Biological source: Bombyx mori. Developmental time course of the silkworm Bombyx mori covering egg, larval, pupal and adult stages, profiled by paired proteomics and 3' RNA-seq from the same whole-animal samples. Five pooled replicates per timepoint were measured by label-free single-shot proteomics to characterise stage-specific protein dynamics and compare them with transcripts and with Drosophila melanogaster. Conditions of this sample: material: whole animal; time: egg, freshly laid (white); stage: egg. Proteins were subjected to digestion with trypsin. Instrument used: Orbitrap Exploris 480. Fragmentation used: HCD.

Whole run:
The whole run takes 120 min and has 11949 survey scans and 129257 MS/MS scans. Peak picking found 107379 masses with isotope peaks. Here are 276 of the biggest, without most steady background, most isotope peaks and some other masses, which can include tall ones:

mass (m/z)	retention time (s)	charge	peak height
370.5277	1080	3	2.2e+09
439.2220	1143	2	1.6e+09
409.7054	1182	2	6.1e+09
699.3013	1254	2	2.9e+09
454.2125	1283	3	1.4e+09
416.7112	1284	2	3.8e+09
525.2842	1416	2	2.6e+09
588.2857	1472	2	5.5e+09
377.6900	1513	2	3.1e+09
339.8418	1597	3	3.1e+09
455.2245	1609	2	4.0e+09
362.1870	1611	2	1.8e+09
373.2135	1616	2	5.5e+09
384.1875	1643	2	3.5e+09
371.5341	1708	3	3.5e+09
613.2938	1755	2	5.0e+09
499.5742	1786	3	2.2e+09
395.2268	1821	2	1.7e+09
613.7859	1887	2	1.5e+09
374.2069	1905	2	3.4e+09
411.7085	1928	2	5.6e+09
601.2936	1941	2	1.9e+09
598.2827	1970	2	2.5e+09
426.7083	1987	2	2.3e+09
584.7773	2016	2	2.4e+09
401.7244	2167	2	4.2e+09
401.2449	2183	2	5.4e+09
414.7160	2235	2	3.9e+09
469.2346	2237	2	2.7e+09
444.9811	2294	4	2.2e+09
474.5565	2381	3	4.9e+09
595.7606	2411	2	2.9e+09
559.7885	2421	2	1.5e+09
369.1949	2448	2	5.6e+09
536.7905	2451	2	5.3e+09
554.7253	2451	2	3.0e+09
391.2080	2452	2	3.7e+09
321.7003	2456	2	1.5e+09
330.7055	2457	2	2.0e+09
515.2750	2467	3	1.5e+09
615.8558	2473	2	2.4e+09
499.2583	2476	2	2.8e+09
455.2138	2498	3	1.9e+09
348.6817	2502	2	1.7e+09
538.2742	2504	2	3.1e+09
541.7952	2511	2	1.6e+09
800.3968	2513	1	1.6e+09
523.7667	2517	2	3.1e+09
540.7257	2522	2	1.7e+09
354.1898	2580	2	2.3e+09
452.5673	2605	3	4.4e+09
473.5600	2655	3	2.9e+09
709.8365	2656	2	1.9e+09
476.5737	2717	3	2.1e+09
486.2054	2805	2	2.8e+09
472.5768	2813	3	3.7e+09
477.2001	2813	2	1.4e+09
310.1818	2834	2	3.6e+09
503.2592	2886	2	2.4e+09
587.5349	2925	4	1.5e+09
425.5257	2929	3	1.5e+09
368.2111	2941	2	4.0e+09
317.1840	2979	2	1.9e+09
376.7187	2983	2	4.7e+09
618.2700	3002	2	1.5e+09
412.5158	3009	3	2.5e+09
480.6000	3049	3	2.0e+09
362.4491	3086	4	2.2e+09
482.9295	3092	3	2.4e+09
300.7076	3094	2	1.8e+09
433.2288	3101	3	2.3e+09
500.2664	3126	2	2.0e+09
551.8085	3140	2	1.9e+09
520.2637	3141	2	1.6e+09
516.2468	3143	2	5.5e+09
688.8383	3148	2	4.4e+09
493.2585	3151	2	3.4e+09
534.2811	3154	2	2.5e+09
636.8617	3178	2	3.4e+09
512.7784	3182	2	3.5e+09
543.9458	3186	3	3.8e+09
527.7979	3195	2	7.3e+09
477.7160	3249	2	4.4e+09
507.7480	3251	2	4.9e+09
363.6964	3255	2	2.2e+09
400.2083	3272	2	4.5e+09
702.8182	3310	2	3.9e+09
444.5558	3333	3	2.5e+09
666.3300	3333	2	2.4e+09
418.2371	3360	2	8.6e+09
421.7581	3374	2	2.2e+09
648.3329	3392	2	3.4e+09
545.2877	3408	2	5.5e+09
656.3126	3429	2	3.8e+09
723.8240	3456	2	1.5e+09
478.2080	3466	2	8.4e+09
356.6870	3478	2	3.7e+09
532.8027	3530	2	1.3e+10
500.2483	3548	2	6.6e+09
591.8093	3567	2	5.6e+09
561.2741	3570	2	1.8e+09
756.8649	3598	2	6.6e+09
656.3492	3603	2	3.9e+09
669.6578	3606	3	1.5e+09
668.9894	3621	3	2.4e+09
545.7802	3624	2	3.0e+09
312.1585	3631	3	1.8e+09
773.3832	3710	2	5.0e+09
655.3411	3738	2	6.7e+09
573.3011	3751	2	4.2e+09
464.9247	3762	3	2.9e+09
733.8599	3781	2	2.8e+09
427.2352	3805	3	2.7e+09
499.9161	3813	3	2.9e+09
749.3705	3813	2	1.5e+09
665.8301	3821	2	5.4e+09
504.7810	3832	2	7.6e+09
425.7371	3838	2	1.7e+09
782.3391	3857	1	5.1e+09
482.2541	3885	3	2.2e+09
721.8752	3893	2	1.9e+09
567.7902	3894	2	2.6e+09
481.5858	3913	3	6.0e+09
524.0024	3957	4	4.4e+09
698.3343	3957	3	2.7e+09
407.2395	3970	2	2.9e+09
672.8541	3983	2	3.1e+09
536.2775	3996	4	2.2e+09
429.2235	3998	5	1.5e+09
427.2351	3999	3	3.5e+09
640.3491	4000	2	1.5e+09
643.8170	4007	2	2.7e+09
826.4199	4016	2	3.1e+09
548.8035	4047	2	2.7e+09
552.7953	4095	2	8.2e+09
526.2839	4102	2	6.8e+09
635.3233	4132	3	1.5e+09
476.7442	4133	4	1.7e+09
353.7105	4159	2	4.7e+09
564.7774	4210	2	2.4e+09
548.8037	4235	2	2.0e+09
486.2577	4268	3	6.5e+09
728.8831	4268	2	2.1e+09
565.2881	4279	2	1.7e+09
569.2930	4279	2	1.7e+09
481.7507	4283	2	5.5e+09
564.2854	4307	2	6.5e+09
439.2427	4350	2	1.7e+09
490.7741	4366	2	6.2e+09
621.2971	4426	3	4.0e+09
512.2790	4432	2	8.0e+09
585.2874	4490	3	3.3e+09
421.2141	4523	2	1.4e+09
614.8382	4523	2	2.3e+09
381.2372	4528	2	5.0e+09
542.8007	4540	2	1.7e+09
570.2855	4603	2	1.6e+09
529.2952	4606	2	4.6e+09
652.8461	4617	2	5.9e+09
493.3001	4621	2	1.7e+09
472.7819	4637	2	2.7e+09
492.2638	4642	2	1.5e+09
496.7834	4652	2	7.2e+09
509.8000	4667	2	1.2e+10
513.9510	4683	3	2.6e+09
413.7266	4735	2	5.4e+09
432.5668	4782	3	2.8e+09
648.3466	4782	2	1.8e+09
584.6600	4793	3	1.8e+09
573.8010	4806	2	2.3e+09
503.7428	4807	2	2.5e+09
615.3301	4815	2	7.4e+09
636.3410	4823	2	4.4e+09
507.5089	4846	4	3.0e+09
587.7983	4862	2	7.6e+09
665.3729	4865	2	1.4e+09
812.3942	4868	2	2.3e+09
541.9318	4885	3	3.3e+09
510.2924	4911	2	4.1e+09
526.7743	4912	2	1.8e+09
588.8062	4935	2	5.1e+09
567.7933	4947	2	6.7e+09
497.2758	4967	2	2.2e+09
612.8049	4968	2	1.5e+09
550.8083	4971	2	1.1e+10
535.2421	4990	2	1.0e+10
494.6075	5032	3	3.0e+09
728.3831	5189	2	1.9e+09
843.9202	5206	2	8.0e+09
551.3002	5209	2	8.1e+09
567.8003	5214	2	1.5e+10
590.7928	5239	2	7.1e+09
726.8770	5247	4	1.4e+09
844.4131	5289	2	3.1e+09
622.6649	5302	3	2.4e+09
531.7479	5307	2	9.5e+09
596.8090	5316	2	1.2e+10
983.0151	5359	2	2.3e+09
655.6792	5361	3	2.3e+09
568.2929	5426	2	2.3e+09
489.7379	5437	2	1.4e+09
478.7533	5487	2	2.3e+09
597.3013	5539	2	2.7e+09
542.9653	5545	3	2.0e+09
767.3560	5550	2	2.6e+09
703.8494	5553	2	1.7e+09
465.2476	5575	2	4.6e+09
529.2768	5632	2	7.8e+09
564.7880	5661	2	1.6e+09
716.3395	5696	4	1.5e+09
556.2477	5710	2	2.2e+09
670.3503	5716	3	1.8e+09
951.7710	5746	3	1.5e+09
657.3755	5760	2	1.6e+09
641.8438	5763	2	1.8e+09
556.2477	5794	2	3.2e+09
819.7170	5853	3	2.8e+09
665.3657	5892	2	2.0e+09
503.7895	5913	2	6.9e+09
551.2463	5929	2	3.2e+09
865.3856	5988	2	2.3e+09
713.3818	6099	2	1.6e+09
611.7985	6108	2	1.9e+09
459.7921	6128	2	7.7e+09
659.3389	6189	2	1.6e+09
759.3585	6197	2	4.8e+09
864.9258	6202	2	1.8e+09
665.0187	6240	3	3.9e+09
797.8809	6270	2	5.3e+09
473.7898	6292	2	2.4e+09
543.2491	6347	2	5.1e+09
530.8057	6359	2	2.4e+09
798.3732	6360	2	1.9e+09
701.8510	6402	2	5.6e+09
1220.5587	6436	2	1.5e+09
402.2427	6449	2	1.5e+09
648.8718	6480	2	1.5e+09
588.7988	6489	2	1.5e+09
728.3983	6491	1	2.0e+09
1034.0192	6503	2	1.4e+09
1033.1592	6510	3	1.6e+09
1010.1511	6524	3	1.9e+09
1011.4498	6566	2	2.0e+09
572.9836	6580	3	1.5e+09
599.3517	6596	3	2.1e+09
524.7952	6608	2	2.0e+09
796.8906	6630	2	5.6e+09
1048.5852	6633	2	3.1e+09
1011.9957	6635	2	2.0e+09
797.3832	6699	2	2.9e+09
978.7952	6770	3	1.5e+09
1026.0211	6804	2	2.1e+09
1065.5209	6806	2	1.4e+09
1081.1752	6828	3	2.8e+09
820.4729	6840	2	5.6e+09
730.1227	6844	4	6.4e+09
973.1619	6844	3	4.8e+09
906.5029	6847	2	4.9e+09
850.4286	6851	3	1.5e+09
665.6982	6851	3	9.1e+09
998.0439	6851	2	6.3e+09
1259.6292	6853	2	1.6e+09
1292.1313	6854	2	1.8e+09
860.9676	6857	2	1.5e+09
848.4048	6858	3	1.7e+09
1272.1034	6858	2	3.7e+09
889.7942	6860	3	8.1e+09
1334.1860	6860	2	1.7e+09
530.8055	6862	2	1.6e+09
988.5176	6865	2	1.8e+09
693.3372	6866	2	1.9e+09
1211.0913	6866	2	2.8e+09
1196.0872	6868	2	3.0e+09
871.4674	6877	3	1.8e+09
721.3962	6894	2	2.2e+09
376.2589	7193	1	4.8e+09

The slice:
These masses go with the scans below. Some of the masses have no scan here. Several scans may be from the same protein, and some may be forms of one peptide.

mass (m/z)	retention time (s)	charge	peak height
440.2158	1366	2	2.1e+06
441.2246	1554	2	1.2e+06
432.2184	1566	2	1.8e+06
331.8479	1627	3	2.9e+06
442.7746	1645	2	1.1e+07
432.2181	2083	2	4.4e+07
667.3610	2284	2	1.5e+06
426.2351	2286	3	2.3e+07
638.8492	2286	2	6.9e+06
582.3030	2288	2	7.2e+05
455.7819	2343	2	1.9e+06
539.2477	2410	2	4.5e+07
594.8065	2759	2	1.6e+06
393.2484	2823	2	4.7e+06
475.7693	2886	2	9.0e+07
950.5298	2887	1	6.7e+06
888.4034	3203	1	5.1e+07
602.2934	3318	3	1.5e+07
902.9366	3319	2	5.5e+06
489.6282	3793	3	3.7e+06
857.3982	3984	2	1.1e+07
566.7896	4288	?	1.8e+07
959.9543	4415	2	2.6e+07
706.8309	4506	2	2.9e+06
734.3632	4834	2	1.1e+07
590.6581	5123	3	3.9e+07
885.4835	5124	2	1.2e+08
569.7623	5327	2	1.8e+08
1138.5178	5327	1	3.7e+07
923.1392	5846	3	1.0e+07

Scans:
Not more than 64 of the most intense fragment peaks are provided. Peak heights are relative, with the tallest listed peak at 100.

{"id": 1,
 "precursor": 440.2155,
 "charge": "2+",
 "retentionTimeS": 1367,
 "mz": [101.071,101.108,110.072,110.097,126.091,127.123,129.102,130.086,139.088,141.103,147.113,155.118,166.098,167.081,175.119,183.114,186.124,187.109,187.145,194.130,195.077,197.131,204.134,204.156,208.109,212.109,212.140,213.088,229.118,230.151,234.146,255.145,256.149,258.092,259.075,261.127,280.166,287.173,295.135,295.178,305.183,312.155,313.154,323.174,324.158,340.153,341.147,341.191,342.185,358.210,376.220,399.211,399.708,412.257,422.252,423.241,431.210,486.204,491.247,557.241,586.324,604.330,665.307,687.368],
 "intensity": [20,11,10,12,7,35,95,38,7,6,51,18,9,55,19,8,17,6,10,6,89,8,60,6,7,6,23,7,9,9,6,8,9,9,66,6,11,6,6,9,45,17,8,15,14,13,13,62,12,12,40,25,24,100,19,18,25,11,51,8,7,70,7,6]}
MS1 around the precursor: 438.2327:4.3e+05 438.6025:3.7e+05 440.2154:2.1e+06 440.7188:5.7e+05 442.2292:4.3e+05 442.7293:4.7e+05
Proposed sequence: QM(ox)LDATGK [almost certain]
Source protein: Malate dehydrogenase (692952, A0A8R2C7F7)
What each peak is: 129.102 = y1-H2O; 604.330 = y6; 259.075 = b2-NH3; 204.134 = y2; 491.247 = y5; 147.113 = y1; 305.183 = y3; 376.220 = y4; 130.086 = y1-NH3; 431.210 = precursor-H2O++; 101.071 = a1; 186.124 = y2-H2O; 358.210 = y4-H2O; 486.204 = b4-H2O; 101.108 = imm K; 258.092 = b2-H2O; 557.241 = b5-H2O; 586.324 = y6-H2O; 687.368 = y7-CH4SO; 287.173 = y3-H2O; 187.109 = y2-NH3

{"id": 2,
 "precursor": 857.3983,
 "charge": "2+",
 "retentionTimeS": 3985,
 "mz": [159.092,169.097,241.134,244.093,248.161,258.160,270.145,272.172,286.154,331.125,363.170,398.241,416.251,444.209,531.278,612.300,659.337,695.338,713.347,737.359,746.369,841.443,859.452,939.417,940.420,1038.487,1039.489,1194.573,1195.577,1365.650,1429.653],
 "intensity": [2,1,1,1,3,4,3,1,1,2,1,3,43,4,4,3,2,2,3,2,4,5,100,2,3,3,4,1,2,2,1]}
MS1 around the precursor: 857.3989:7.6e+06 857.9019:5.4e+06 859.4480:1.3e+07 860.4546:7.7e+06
Proposed sequence: WVSM(ox)GVVSDGSYGTPR [highly likely]
Source protein: Malate dehydrogenase (692952, A0A8R2C7F7)
What each peak is: 258.160 = a2; 1038.487 = y10; 939.417 = y9; 159.092 = imm W; 737.359 = y7; 1194.573 = y12; 286.154 = b2; 272.172 = y2

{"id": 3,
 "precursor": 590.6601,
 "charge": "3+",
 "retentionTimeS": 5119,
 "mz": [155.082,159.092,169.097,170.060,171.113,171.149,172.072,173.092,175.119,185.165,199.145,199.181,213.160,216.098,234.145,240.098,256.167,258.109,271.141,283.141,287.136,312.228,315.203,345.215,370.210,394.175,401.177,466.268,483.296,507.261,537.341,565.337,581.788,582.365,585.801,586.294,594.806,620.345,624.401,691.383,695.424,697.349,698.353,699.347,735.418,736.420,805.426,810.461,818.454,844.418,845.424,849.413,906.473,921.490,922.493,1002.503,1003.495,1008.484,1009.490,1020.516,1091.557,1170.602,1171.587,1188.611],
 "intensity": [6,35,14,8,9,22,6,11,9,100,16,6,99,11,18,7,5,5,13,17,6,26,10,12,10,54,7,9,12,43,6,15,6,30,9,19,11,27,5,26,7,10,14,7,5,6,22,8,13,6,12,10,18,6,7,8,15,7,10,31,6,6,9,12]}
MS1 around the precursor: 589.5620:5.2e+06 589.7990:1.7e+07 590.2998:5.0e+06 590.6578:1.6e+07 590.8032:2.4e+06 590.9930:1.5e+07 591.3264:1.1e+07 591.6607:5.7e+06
Proposed sequence: VLVVGNPANTNALIC(cam)SK [almost certain]
Source protein: Malate dehydrogenase (692952, A0A8R2C7F7)
What each peak is: 185.165 = a2; 213.160 = b2; 394.175 = y3; 507.261 = y4; 1020.516 = y9; 582.365 = b6; 620.345 = y5; 312.228 = b3; 691.383 = y6; 171.149 = int. VV-CO; 805.426 = y7; 586.294 = y11-NH3++; 234.145 = y2; 906.473 = y8; 283.141 = int. NPA; 199.145 = int. VV; 1003.495 = y9-NH3; 565.337 = b6-NH3; 169.097 = int. PA; 271.141 = int. VGN; 1188.611 = y11; 594.806 = y11++; 216.098 = int. NT; 370.210 = int. VVGN; 1171.587 = y11-NH3; 585.801 = y11-H2O++; 1002.503 = y9-H2O; 401.177 = int. ANTN; 172.072 = int. GN; 1170.602 = y11-H2O; 287.136 = int. ANT; 1091.557 = y10; 256.167 = int. VVG

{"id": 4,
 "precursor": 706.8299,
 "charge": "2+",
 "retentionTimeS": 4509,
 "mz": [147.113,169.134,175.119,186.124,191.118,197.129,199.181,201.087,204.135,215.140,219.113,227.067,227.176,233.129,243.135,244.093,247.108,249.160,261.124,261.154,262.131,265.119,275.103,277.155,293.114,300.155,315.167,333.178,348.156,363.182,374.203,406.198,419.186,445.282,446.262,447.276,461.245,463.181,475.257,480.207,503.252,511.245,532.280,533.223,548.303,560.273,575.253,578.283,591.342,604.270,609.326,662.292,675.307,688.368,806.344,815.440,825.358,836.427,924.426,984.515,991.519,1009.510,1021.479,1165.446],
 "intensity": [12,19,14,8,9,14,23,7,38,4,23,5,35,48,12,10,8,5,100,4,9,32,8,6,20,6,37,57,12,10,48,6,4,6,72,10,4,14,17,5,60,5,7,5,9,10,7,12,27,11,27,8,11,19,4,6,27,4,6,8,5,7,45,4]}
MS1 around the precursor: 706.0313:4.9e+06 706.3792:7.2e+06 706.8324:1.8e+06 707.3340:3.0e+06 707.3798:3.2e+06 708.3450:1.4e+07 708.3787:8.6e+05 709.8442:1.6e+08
Proposed sequence: EYVPVYSPDMGR [almost certain]
Source protein: Protein windpipe (A0A8R2GCI9)
What each peak is: 1021.479 = y9; 265.119 = a2; 825.358 = y7; 293.114 = b2; 175.119 = y1; 363.182 = y3; 662.292 = y6; 275.103 = b2-H2O; 924.426 = y8; 511.245 = y9++

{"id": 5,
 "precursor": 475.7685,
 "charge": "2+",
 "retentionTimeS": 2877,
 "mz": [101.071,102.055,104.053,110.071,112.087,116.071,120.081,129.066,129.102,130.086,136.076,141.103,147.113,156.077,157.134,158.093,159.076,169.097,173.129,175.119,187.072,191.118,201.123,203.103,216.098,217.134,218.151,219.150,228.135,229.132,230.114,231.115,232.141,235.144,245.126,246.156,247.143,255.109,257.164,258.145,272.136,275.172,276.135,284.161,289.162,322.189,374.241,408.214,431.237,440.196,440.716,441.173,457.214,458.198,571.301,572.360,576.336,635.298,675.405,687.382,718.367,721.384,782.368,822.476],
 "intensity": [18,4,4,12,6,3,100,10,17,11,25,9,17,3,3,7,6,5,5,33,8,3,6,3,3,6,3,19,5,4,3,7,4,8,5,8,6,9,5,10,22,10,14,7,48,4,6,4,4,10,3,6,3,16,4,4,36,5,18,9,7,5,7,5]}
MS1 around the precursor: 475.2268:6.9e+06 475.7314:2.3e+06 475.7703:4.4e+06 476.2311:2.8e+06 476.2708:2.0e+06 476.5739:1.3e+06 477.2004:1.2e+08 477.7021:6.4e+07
Proposed sequence: GAFVTTVQK [highly likely]
Source protein: Malate dehydrogenase (692952, A0A8R2C7F7)
What each peak is: 120.081 = imm F; 576.336 = y5; 101.071 = a2; 675.405 = y6; 147.113 = y1; 129.102 = y1-H2O; 276.135 = b3; 130.086 = y1-NH3; 258.145 = y2-NH3; 129.066 = b2; 275.172 = y2; 374.241 = y3; 822.476 = y7

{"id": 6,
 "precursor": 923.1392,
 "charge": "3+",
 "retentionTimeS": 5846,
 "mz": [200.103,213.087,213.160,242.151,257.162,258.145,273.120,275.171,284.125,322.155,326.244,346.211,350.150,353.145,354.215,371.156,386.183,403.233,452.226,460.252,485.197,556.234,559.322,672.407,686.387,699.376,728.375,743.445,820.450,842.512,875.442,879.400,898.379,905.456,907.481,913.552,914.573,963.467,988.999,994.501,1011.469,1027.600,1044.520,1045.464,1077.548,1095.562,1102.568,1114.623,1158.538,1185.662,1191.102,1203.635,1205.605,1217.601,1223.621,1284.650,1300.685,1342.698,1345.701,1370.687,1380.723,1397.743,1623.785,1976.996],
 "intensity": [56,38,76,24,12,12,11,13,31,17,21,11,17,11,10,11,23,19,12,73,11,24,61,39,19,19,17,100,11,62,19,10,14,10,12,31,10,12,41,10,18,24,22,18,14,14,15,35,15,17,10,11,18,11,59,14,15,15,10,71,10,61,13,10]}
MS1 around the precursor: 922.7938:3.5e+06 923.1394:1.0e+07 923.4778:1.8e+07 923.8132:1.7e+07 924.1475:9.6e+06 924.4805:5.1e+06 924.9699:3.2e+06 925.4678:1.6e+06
Proposed sequence: VIIWGNHSSTQFPDASNAVAIVGGAQK [highly likely]
Source protein: Malate dehydrogenase (692952, A0A8R2C7F7)
What each peak is: 743.445 = y8; 213.160 = b2; 460.252 = y5; 1370.687 = b12; 842.512 = y9; 559.322 = y6; 1397.743 = y15; 1223.621 = b11; 200.103 = int. AQ; 672.407 = y7; 213.087 = int. PD; 1114.623 = y12; 284.125 = int. PDA; 913.552 = y10; 1027.600 = y11; 242.151 = int. AVA; 556.234 = int. PDASNA; 326.244 = b3; 699.376 = y15++; 403.233 = y4; 1205.605 = b11-H2O; 1185.662 = y13; 1342.698 = a12; 1300.685 = y14; 1095.562 = b10; 1077.548 = b10-H2O; 275.171 = y2; 257.162 = y2-H2O; 907.481 = b8; 258.145 = y2-NH3; 963.467 = b18++; 485.197 = int. PDASN; 346.211 = y3; 273.120 = int. ASN; 371.156 = int. PDAS; 820.450 = b7; 1380.723 = y15-NH3

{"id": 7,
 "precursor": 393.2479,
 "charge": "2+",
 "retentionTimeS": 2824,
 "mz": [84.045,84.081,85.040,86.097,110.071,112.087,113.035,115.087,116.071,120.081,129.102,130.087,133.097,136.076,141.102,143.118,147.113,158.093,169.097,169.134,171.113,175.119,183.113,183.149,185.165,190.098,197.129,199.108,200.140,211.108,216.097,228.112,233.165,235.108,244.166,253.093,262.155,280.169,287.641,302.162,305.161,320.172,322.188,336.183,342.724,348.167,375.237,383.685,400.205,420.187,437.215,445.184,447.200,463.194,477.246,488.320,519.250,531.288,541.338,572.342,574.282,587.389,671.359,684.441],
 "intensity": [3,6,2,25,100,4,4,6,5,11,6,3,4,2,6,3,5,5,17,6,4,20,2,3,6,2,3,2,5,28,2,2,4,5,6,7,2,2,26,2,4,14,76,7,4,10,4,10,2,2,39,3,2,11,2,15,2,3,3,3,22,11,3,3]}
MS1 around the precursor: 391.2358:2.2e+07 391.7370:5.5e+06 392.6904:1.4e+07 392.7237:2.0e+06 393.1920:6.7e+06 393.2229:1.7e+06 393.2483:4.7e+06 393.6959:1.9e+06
Proposed sequence: TPVLVTR [highly likely]; else TVPLSIR [less likely]
More than one peptide fits the precursor and some of the fragments.
Source protein: Protein windpipe (A0A8R2GCI9)
What each peak is (top candidate): 86.097 = imm L/I; 175.119 = y1; 488.320 = y4; 587.389 = y5; 158.093 = y1-NH3; 112.087 = imm R-NH3; 171.113 = a2; 375.237 = y3; 342.724 = y6++; 684.441 = y6; 199.108 = b2; 280.169 = b3-H2O

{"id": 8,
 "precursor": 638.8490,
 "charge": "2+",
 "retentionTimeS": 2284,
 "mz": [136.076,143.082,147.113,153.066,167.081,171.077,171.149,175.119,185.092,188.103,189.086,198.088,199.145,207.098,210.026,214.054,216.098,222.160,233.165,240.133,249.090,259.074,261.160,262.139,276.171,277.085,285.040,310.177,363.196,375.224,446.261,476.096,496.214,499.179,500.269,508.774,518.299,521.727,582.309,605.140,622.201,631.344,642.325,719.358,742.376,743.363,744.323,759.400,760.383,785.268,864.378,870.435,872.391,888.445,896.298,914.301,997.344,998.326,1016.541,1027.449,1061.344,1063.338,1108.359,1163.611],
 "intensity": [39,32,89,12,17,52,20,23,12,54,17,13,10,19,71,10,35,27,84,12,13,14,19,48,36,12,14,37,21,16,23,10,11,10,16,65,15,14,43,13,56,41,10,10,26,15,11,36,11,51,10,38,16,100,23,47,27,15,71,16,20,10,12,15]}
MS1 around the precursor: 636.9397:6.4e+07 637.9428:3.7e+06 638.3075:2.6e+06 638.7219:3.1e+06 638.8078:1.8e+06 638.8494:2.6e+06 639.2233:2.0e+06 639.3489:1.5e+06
Proposed sequence: IFKEQGQALDK [almost certain]
Source protein: Malate dehydrogenase (692952, A0A8R2C7F7)
What each peak is: 888.445 = y8; 147.113 = y1; 233.165 = a2; 1016.541 = y9; 508.774 = y9++; 262.139 = y2; 582.309 = y10++; 631.344 = y6; 870.435 = y8-H2O; 276.171 = int. FK; 759.400 = y7; 742.376 = y7-NH3; 446.261 = y4; 261.160 = b2; 375.224 = y3; 518.299 = b4; 1163.611 = y10

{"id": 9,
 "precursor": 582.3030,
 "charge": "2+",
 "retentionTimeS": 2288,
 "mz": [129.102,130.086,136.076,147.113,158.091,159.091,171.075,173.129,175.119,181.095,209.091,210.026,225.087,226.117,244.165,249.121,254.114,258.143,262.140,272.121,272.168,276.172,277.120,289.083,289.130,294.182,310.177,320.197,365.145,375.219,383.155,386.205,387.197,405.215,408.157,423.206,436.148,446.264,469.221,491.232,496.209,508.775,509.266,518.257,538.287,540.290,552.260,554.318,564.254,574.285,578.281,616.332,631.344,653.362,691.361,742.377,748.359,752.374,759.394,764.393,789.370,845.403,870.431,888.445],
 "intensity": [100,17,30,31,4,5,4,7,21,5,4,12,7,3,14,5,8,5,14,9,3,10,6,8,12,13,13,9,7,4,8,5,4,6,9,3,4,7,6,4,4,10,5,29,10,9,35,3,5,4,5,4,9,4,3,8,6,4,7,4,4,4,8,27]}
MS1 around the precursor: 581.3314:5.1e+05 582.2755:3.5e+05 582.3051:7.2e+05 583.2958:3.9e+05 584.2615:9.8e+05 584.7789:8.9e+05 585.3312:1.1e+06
Compared with scan 8, the neutral mass is about 113.09 Da lighter. Recurring here: that scan's y1, y2, y3, y4, y6, y7, y8 and y9++. Moved by the same mass: scan 8's b4 to 405.215 (b3 here).
Proposed sequence: FKEQGQALDK [highly likely]
Source protein: Malate dehydrogenase (692952, A0A8R2C7F7)
What each peak is: 129.102 = y1-H2O; 147.113 = y1; 888.445 = y8; 130.086 = y1-NH3; 262.140 = y2; 276.172 = b2; 508.775 = y9++; 631.344 = y6; 742.377 = y7-NH3; 870.431 = y8-H2O; 446.264 = y4; 759.394 = y7; 405.215 = b3; 386.205 = int. KEQ; 375.219 = y3

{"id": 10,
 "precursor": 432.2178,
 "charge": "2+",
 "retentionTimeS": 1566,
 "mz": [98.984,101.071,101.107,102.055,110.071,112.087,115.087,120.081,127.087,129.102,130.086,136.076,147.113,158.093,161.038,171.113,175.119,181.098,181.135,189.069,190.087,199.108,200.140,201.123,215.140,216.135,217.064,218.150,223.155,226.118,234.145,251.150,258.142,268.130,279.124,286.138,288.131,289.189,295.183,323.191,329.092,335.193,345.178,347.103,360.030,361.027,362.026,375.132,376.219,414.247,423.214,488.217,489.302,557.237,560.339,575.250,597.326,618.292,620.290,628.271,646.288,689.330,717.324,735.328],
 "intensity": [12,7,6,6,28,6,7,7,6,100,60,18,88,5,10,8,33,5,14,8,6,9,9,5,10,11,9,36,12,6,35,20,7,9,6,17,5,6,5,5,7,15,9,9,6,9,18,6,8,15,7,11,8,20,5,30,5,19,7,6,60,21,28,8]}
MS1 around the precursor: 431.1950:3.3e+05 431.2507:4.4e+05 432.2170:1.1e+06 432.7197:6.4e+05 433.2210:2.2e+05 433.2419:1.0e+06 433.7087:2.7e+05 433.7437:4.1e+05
Proposed sequence: M(ox)S(-h2o)SALSAAK [more likely than not]; else M(ox)SS(-h2o)ALSAAK [less likely]
Same sequence; the site is what is uncertain.
Source protein: Malate dehydrogenase (692952, A0A8R2C7F7)
What each peak is (top candidate): 129.102 = y1-H2O; 147.113 = y1; 646.288 = b7; 130.086 = y1-NH3; 218.150 = y2; 575.250 = b6; 717.324 = b8; 689.330 = a8; 557.237 = b6-H2O; 618.292 = a7; 488.217 = b5; 217.064 = b2; 200.140 = y2-H2O; 489.302 = y5; 376.219 = y4; 189.069 = a2; 423.214 = precursor-H2O++; 101.107 = imm K; 289.189 = y3; 628.271 = b7-H2O; 375.132 = b4; 201.123 = y2-NH3; 560.339 = y6

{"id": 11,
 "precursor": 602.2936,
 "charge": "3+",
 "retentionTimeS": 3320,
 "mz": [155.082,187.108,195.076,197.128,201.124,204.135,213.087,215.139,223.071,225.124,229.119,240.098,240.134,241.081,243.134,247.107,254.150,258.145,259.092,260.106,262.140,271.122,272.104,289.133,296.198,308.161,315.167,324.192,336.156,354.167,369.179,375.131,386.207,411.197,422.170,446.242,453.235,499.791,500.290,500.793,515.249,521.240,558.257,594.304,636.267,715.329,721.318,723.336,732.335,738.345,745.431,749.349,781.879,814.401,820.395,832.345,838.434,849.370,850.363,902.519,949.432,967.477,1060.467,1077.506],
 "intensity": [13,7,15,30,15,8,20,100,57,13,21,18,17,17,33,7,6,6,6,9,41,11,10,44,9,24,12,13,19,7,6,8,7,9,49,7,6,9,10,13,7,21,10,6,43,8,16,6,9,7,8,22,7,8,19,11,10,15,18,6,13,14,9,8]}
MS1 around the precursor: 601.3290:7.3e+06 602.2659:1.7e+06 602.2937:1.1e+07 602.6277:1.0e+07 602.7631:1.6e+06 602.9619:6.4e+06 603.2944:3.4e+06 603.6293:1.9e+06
Proposed sequence: ELVEEKQEALDVC(cam)KD [almost certain]
Source protein: Malate dehydrogenase (692952, A0A8R2C7F7)
What each peak is: 215.139 = a2; 422.170 = y3; 289.133 = int. C(cam)K; 636.267 = y5; 262.140 = y2; 243.134 = b2; 749.349 = y6; 229.119 = int. VE; 521.240 = y4; 820.395 = y7; 240.134 = int. EK-H2O; 241.081 = int. EE-H2O; 201.124 = int. VE-CO; 967.477 = b8-H2O; 225.124 = b2-H2O; 949.432 = y8; 324.192 = b3-H2O; 838.434 = b7-H2O; 1060.467 = y9-NH3; 260.106 = int. VC(cam); 732.335 = y12++; 375.131 = int. DVC(cam); 515.249 = int. EEKQ; 386.207 = int. EKQ; 781.879 = y13++; 259.092 = int. EE; 453.235 = b4-H2O; 723.336 = y12-H2O++; 258.145 = int. EK

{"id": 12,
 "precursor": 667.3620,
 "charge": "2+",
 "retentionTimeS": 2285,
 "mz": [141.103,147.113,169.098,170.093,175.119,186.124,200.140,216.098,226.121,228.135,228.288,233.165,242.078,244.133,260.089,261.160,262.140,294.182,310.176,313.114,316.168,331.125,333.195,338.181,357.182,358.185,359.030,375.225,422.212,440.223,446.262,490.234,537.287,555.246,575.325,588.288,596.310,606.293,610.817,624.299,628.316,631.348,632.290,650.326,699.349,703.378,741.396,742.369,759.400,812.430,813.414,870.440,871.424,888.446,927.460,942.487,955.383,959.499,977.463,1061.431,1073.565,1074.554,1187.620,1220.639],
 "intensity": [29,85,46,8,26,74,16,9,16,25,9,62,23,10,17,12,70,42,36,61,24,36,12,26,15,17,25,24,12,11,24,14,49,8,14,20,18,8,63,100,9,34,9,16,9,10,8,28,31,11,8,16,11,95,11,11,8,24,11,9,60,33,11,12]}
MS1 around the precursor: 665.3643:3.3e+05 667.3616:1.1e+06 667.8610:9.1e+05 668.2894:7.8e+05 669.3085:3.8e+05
Compared with scan 8, the neutral mass is about 57.03 Da heavier. Shared peaks include scan 8's b2, y1, y2, y3, y4, y6 and y7. Shifted by that mass, divided by the ion's charge: scan 8's b4 to 575.325, y9 to 1073.565, y9++ to 537.287, y10 to 1220.639, y10++ to 610.817.
Proposed sequence: IFK(cam)EQGQALDK [more likely than not]
Source protein: Malate dehydrogenase (692952, A0A8R2C7F7), if the peptide is right
What each peak is: 888.446 = b7; 147.113 = y1; 262.140 = y2; 610.817 = y10++; 233.165 = a2; 1073.565 = y9; 537.287 = y9++; 631.348 = y6; 759.400 = y7; 742.369 = y7-NH3; 375.225 = y3; 446.262 = y4; 959.499 = b8; 870.440 = b7-H2O; 575.325 = b4; 261.160 = b2; 1220.639 = y10; 333.195 = int. FK(cam); 871.424 = b7-NH3; 1187.620 = b10; 703.378 = b5; 244.133 = y2-H2O; 741.396 = y7-H2O

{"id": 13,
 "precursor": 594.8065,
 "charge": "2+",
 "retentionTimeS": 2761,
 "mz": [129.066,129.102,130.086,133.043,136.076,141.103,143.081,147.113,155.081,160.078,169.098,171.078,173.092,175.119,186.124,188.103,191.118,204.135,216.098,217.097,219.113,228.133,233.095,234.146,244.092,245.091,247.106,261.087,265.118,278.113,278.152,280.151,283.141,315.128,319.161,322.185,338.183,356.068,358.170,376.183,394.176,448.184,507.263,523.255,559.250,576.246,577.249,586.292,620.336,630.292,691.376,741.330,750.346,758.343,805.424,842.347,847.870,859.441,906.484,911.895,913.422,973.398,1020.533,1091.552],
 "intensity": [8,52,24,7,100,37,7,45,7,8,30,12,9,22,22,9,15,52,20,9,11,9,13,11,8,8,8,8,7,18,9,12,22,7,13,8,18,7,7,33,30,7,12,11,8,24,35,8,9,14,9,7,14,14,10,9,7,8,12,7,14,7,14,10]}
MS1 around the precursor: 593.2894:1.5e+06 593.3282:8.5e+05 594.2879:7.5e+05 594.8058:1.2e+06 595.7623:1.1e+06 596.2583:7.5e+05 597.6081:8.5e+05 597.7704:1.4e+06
Compared with scan 3, the neutral mass is about 581.36 Da lighter. Recurring here: that scan's y2, y3, y4, y5, y6, y7, y8 and y10.
Proposed sequence: PANTNALIC(cam)SK [almost certain]
Source protein: Malate dehydrogenase (692952, A0A8R2C7F7)
What each peak is: 129.102 = y1-H2O; 147.113 = y1; 141.103 = a2; 394.176 = y3; 169.098 = b2; 130.086 = y1-NH3; 283.141 = b3; 906.484 = y8; 507.263 = y4; 234.146 = y2; 1091.552 = y10; 805.424 = y7; 691.376 = y6; 620.336 = y5; 586.292 = precursor-NH3++; 133.043 = imm C(cam)

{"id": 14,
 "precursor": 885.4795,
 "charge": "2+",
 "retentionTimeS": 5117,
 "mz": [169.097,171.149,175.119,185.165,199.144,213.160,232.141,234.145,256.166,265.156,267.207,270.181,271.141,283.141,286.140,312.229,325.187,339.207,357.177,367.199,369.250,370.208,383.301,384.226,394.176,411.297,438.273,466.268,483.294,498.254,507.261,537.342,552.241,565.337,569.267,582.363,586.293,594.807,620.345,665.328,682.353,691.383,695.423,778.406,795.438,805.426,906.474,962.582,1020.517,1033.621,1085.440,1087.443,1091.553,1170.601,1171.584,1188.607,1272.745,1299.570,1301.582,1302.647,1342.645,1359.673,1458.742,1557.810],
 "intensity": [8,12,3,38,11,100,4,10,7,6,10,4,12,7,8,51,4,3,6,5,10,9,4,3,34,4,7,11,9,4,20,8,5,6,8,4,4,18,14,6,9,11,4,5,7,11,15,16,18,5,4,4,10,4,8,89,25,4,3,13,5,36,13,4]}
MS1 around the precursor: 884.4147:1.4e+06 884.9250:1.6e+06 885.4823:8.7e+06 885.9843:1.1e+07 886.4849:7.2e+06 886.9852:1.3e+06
The same neutral mass as scan 3, in a different charge state and at about the same time. The peaks in common include scan 3's y5, y6, y7, y8, y9, y10, y11 and y11++.
Proposed sequence: VLVVGNPANTNALIC(cam)SK [almost certain]
Source protein: Malate dehydrogenase (692952, A0A8R2C7F7)
What each peak is: 213.160 = b2; 1188.607 = y11; 312.229 = b3; 185.165 = a2; 1359.673 = y13; 394.176 = y3; 507.261 = y4; 1020.517 = y9; 594.807 = y11++; 906.474 = y8; 620.345 = y5; 1458.742 = y14; 1302.647 = y12; 171.149 = int. VV-CO; 271.141 = int. VGN; 805.426 = y7; 199.144 = int. VV; 691.383 = y6; 1091.553 = y10; 369.250 = int. LVVG; 234.145 = y2; 370.208 = int. VVGN; 1171.584 = y11-NH3; 169.097 = int. PA; 569.267 = int. PANTNA; 283.141 = int. NPA; 256.166 = int. VVG; 565.337 = b6-NH3; 1342.645 = y13-NH3; 582.363 = b6; 383.301 = a4; 411.297 = b4; 586.293 = y11-NH3++; 1170.601 = y11-H2O; 1557.810 = y15

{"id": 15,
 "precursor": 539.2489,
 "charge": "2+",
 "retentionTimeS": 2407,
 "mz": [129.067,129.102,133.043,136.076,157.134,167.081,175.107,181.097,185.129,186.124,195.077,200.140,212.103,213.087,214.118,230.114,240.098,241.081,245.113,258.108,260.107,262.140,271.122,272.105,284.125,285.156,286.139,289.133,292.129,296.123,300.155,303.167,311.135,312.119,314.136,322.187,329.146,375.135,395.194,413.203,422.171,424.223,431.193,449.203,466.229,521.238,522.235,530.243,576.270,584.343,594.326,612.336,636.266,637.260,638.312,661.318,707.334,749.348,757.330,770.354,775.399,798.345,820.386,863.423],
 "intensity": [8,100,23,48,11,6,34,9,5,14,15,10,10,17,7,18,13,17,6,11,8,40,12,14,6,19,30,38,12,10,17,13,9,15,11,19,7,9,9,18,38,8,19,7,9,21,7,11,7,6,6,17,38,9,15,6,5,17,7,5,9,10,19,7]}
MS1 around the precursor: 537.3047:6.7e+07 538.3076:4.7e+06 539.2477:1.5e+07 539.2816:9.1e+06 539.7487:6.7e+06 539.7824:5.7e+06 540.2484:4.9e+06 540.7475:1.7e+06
Against scan 11, the neutral mass is about 727.38 Da lighter. Recurring here: scan 11's y2, y3, y4, y5, y6 and y7.
Proposed sequence: QEALDVC(cam)KD [almost certain]
Source protein: Malate dehydrogenase (692952, A0A8R2C7F7)
What each peak is: 262.140 = y2; 422.171 = y3; 636.266 = y5; 133.043 = imm C(cam); 521.238 = y4; 820.386 = y7; 230.114 = a2; 749.348 = y6; 300.155 = int. ALD; 241.081 = b2-NH3; 638.312 = b6-H2O; 312.119 = b3-NH3; 240.098 = b2-H2O; 258.108 = b2; 530.243 = precursor-H2O++; 798.345 = b7-H2O; 311.135 = b3-H2O; 375.135 = int. DVC(cam); 424.223 = b4-H2O; 329.146 = b3; 245.113 = y2-NH3

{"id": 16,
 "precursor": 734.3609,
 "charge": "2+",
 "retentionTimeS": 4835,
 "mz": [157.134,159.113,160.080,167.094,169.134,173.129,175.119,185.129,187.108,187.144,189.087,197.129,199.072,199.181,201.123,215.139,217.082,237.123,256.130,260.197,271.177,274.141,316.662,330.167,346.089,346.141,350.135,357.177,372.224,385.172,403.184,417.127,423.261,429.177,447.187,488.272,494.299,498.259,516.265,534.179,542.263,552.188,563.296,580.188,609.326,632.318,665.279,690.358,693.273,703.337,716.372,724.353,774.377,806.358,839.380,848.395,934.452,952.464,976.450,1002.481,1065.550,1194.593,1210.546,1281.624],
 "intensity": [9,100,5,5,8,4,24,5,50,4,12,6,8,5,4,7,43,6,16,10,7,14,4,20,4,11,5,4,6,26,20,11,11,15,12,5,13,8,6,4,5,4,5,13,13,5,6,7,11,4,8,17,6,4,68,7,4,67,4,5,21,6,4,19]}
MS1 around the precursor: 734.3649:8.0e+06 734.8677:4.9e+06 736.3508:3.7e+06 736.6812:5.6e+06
Proposed sequence: SVSEIIN(deam)DDAYLK [almost certain]
Source protein: Malate dehydrogenase (692952, A0A8R2C7F7)
What each peak is: 159.113 = a2; 839.380 = y7; 952.464 = y8; 187.108 = b2; 217.082 = int. SE; 385.172 = b4-H2O; 1065.550 = y9; 330.167 = int. SEI; 403.184 = b4; 1281.624 = y11; 724.353 = y6; 256.130 = b3-H2O; 274.141 = b3; 494.299 = y4; 609.326 = y5; 189.087 = int. SE-CO; 423.261 = y3; 417.127 = int. N(deam)DDA; 260.197 = y2; 199.072 = int. SE-H2O; 498.259 = b5-H2O; 516.265 = b5; 1194.593 = y10; 488.272 = a5; 350.135 = int. DAY; 934.452 = y8-H2O; 346.089 = int. N(deam)DD

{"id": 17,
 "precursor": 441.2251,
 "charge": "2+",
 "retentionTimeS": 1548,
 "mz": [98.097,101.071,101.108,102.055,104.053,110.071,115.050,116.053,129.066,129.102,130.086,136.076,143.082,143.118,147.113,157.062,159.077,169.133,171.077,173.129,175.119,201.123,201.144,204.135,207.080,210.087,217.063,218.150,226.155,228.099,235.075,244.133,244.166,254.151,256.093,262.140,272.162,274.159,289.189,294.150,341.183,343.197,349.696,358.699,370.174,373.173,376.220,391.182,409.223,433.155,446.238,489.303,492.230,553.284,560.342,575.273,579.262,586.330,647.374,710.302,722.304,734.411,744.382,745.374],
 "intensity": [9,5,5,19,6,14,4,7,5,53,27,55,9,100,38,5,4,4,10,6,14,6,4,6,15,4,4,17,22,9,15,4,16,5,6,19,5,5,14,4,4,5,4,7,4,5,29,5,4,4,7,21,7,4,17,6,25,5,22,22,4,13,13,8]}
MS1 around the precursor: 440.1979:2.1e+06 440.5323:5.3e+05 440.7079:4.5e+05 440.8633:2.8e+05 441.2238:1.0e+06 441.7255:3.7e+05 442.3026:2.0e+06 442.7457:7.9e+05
Proposed sequence: M(ox)SSALSAAK [almost certain]
Source protein: Malate dehydrogenase (692952, A0A8R2C7F7)
What each peak is: 129.102 = y1-H2O; 147.113 = y1; 376.220 = y4; 130.086 = y1-NH3; 647.374 = y7; 489.303 = y5; 560.342 = y6; 218.150 = y2; 207.080 = a2; 235.075 = b2; 289.189 = y3; 734.411 = y8; 171.077 = b2-CH4SO; 358.699 = y8-H2O++; 104.053 = imm M; 201.123 = y2-NH3; 101.108 = imm K; 272.162 = y3-NH3; 343.197 = int. ALSA; 217.063 = b2-H2O; 409.223 = precursor-CH4SO++

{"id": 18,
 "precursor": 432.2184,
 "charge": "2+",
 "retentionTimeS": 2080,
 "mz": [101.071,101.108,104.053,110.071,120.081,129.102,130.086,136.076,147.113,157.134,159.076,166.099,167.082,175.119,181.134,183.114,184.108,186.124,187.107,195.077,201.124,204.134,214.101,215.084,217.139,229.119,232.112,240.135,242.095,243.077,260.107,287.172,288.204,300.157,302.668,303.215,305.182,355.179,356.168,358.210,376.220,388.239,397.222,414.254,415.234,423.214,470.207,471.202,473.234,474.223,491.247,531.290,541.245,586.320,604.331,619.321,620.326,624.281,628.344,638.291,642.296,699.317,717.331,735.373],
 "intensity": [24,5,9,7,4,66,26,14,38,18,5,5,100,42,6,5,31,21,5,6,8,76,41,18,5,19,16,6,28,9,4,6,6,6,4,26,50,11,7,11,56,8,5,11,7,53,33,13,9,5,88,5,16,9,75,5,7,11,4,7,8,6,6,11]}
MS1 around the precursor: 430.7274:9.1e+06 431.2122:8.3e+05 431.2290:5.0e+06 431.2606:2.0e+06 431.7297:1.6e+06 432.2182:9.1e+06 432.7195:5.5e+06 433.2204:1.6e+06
Relative to scan 1, this peptide measures about 15.99 Da lighter. Shared peaks include that scan's y1, y2, y3, y4, y5 and y6.
Proposed sequence: QMLDATGK [almost certain]
Source protein: Malate dehydrogenase (692952, A0A8R2C7F7)
What each peak is: 491.247 = y5; 204.134 = y2; 604.331 = y6; 129.102 = y1-H2O; 376.220 = y4; 423.214 = precursor-H2O++; 305.182 = y3; 147.113 = y1; 470.207 = b4-H2O; 242.095 = b2-H2O; 130.086 = y1-NH3; 101.071 = a1; 186.124 = y2-H2O; 229.119 = int. LD; 232.112 = a2; 541.245 = b5-H2O; 735.373 = y7; 355.179 = b3-H2O; 358.210 = y4-H2O; 473.234 = y5-H2O; 586.320 = y6-H2O; 104.053 = imm M; 243.077 = b2-NH3; 201.124 = int. LD-CO; 642.296 = b6-H2O; 356.168 = b3-NH3; 287.172 = y3-H2O; 300.157 = int. LDA; 717.331 = b7; 699.317 = b7-H2O; 101.108 = imm K; 159.076 = int. TG; 474.223 = y5-NH3; 187.107 = y2-NH3; 302.668 = y6++; 260.107 = b2

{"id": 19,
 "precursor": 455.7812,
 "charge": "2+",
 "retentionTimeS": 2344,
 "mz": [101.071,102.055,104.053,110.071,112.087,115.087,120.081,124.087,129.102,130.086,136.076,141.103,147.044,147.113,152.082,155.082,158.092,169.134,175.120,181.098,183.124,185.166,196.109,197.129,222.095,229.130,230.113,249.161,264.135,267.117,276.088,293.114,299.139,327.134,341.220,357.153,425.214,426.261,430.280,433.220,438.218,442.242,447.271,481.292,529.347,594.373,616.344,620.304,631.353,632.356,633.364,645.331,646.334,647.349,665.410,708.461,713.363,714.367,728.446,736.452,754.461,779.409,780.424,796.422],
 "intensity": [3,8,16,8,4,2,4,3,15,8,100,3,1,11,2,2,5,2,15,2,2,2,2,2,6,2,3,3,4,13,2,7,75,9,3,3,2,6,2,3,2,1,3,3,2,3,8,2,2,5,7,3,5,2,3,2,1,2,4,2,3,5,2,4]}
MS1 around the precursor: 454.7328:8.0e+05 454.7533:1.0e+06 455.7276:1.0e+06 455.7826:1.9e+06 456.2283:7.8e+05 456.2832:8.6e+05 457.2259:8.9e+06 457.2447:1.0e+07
Proposed sequence: (+26)-RGAAVIAAR [less likely]
Source protein: Malate dehydrogenase (692952, A0A8R2C7F7), if the peptide is right
What each peak is: 175.120 = y1; 158.092 = y1-NH3; 728.446 = y8; 112.087 = imm R-NH3; 594.373 = b6; 481.292 = b5; 447.271 = precursor-NH3++; 665.410 = b7; 430.280 = y4; 183.124 = b1; 736.452 = b8; 229.130 = y2-NH3; 529.347 = y5

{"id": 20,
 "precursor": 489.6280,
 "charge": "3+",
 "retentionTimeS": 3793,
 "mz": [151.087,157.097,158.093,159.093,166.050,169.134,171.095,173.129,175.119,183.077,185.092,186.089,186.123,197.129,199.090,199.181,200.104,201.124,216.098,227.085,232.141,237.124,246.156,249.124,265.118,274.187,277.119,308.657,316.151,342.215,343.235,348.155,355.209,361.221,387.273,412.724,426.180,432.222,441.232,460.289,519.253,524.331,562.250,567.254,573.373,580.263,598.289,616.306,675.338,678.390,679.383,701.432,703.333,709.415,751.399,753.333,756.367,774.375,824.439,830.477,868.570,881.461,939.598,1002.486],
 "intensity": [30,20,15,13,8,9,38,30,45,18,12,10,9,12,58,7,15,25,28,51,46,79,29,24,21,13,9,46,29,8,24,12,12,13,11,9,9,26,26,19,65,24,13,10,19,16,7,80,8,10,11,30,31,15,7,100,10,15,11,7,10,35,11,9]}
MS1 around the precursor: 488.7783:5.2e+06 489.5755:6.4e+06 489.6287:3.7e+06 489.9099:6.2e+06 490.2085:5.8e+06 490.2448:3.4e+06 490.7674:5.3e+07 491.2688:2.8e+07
Proposed sequence: AQSQLAAK(cam)IGVPVK [less likely]
Source protein: Malate dehydrogenase (692952, A0A8R2C7F7), if the peptide is right
What each peak is: 343.235 = y3; 183.077 = b2-NH3; 200.104 = b2; 939.598 = y9; 868.570 = y8

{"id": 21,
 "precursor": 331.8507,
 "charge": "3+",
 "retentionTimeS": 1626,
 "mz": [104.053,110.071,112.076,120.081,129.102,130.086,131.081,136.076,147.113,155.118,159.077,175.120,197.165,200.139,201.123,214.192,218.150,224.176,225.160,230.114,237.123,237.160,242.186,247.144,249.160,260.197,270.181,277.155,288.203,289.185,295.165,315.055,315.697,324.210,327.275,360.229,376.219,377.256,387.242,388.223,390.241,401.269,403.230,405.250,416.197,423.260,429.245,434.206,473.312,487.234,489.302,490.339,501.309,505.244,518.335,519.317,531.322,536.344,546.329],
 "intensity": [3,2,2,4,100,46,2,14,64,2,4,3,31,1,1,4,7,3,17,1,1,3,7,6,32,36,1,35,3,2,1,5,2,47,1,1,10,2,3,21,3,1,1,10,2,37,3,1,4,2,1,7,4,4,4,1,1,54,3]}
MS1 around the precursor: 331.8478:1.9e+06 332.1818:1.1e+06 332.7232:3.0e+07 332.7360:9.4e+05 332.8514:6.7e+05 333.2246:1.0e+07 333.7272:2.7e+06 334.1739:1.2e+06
Compared with scan 17, the neutral mass is about 112.09 Da heavier. The peaks in common include that scan's y1, y2, y3, y4 and y5.
Proposed sequence: KMSSALSAAK [almost certain]
Source protein: Malate dehydrogenase (692952, A0A8R2C7F7)
What each peak is: 129.102 = y1-H2O; 147.113 = y1; 130.086 = y1-NH3; 376.219 = y4; 218.150 = y2; 505.244 = b5; 104.053 = imm M; 289.185 = y3; 487.234 = b5-H2O; 416.197 = b4-H2O; 434.206 = b4; 489.302 = y5; 201.123 = y2-NH3; 200.139 = y2-H2O; 230.114 = int. SAA

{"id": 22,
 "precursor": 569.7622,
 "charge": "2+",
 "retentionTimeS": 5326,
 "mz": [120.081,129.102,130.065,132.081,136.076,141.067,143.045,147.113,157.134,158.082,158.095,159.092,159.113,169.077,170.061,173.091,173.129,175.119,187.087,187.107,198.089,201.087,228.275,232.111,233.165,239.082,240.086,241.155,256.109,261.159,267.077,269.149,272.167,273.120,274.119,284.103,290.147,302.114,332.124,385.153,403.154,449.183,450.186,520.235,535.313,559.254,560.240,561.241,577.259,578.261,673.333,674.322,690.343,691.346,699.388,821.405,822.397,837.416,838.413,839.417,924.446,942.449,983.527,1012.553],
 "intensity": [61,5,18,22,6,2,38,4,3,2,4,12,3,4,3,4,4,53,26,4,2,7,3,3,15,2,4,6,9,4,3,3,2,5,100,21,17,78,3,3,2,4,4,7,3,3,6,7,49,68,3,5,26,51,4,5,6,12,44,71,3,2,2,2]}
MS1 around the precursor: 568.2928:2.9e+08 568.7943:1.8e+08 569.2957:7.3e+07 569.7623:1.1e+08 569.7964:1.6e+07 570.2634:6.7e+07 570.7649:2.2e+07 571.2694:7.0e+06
Proposed sequence: DWFLGTEDR [almost certain]
Source protein: Malate dehydrogenase (692952, A0A8R2C7F7)
What each peak is: 274.119 = a2; 302.114 = b2; 120.081 = imm F; 175.119 = y1; 577.259 = y5; 690.343 = y6; 284.103 = b2-H2O; 290.147 = y2; 233.165 = int. FL-CO; 837.416 = y7; 159.092 = imm W; 520.235 = y4; 273.120 = y2-NH3; 158.095 = y1-NH3; 261.159 = int. FL; 449.183 = b3; 559.254 = y5-H2O

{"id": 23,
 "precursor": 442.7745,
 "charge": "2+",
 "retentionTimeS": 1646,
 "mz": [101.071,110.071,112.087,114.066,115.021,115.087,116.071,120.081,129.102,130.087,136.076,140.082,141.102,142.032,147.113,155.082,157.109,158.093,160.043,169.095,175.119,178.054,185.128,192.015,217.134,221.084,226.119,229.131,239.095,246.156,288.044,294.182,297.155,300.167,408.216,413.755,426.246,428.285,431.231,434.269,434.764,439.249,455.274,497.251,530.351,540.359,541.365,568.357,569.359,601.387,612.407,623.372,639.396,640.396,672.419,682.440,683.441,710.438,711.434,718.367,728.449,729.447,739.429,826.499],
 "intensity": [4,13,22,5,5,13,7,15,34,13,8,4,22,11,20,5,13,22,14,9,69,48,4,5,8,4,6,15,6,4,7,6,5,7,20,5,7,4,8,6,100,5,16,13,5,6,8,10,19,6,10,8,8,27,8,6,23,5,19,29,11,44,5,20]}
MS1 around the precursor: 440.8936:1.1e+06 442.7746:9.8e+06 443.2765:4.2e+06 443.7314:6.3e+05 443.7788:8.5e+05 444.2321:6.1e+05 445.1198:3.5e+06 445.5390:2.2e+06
Proposed sequence: RGAAVIAAR [almost certain]
Source protein: Malate dehydrogenase (692952, A0A8R2C7F7)
What each peak is: 175.119 = y1; 112.087 = imm R-NH3; 158.093 = y1-NH3; 455.274 = b5; 229.131 = y2-NH3; 157.109 = y1-H2O; 728.449 = y8; 568.357 = b6; 639.396 = b7; 300.167 = y3-NH3; 682.440 = a8; 434.269 = precursor-NH3++; 710.438 = b8; 246.156 = y2

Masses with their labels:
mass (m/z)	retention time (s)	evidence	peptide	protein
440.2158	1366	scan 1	QM(ox)LDATGK	Malate dehydrogenase (A0A8R2C7F7)
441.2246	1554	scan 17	M(ox)SSALSAAK	Malate dehydrogenase (A0A8R2C7F7)
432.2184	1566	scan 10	M(ox)S(-h2o)SALSAAK (site uncertain)	Malate dehydrogenase (A0A8R2C7F7)
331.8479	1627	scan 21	KMSSALSAAK	Malate dehydrogenase (A0A8R2C7F7)
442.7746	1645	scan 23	RGAAVIAAR	Malate dehydrogenase (A0A8R2C7F7)
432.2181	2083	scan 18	QMLDATGK	Malate dehydrogenase (A0A8R2C7F7)
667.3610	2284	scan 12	IFK(cam)EQGQALDK (uncertain)	Malate dehydrogenase (A0A8R2C7F7), if the peptide is right
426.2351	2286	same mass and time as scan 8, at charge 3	IFKEQGQALDK	Malate dehydrogenase (A0A8R2C7F7)
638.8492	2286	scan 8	IFKEQGQALDK	Malate dehydrogenase (A0A8R2C7F7)
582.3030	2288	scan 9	FKEQGQALDK	Malate dehydrogenase (A0A8R2C7F7)
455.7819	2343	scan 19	(+26)-RGAAVIAAR (only a guess)	Malate dehydrogenase (A0A8R2C7F7), if the peptide is right
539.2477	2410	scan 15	QEALDVC(cam)KD	Malate dehydrogenase (A0A8R2C7F7)
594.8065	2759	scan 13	PANTNALIC(cam)SK	Malate dehydrogenase (A0A8R2C7F7)
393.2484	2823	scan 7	TPVLVTR	Protein windpipe (A0A8R2GCI9)
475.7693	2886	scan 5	GAFVTTVQK	Malate dehydrogenase (A0A8R2C7F7)
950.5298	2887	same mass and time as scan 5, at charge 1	GAFVTTVQK	Malate dehydrogenase (A0A8R2C7F7)
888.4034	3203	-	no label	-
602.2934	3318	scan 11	ELVEEKQEALDVC(cam)KD	Malate dehydrogenase (A0A8R2C7F7)
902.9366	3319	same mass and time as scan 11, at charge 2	ELVEEKQEALDVC(cam)KD	Malate dehydrogenase (A0A8R2C7F7)
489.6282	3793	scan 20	AQSQLAAK(cam)IGVPVK (only a guess)	Malate dehydrogenase (A0A8R2C7F7), if the peptide is right
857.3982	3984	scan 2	WVSM(ox)GVVSDGSYGTPR	Malate dehydrogenase (A0A8R2C7F7)
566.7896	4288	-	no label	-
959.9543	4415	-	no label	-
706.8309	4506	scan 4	EYVPVYSPDMGR	Protein windpipe (A0A8R2GCI9)
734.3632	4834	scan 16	SVSEIIN(deam)DDAYLK	Malate dehydrogenase (A0A8R2C7F7)
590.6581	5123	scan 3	VLVVGNPANTNALIC(cam)SK	Malate dehydrogenase (A0A8R2C7F7)
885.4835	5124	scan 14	VLVVGNPANTNALIC(cam)SK	Malate dehydrogenase (A0A8R2C7F7)
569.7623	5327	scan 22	DWFLGTEDR	Malate dehydrogenase (A0A8R2C7F7)
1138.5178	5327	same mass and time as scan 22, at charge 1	DWFLGTEDR	Malate dehydrogenase (A0A8R2C7F7)
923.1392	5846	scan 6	VIIWGNHSSTQFPDASNAVAIVGGAQK	Malate dehydrogenase (A0A8R2C7F7)

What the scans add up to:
- Scans 1, 2, 3, 5, 6, 8, 9, 10, 11, 13, 14, 15, 16, 17, 18, 21, 22 and 23: 15 peptides of Malate dehydrogenase (692952, A0A8R2C7F7). These scans cover residues 131-141, 149-165, 204-271, 279-303 and 332-354 of its 354 residues. Scans 12, 19 and 20 may belong here too.
- Scans 4 and 7: 2 peptides of Protein windpipe (A0A8R2GCI9). These scans cover residues 651-662 and 675-681 of its 704 residues.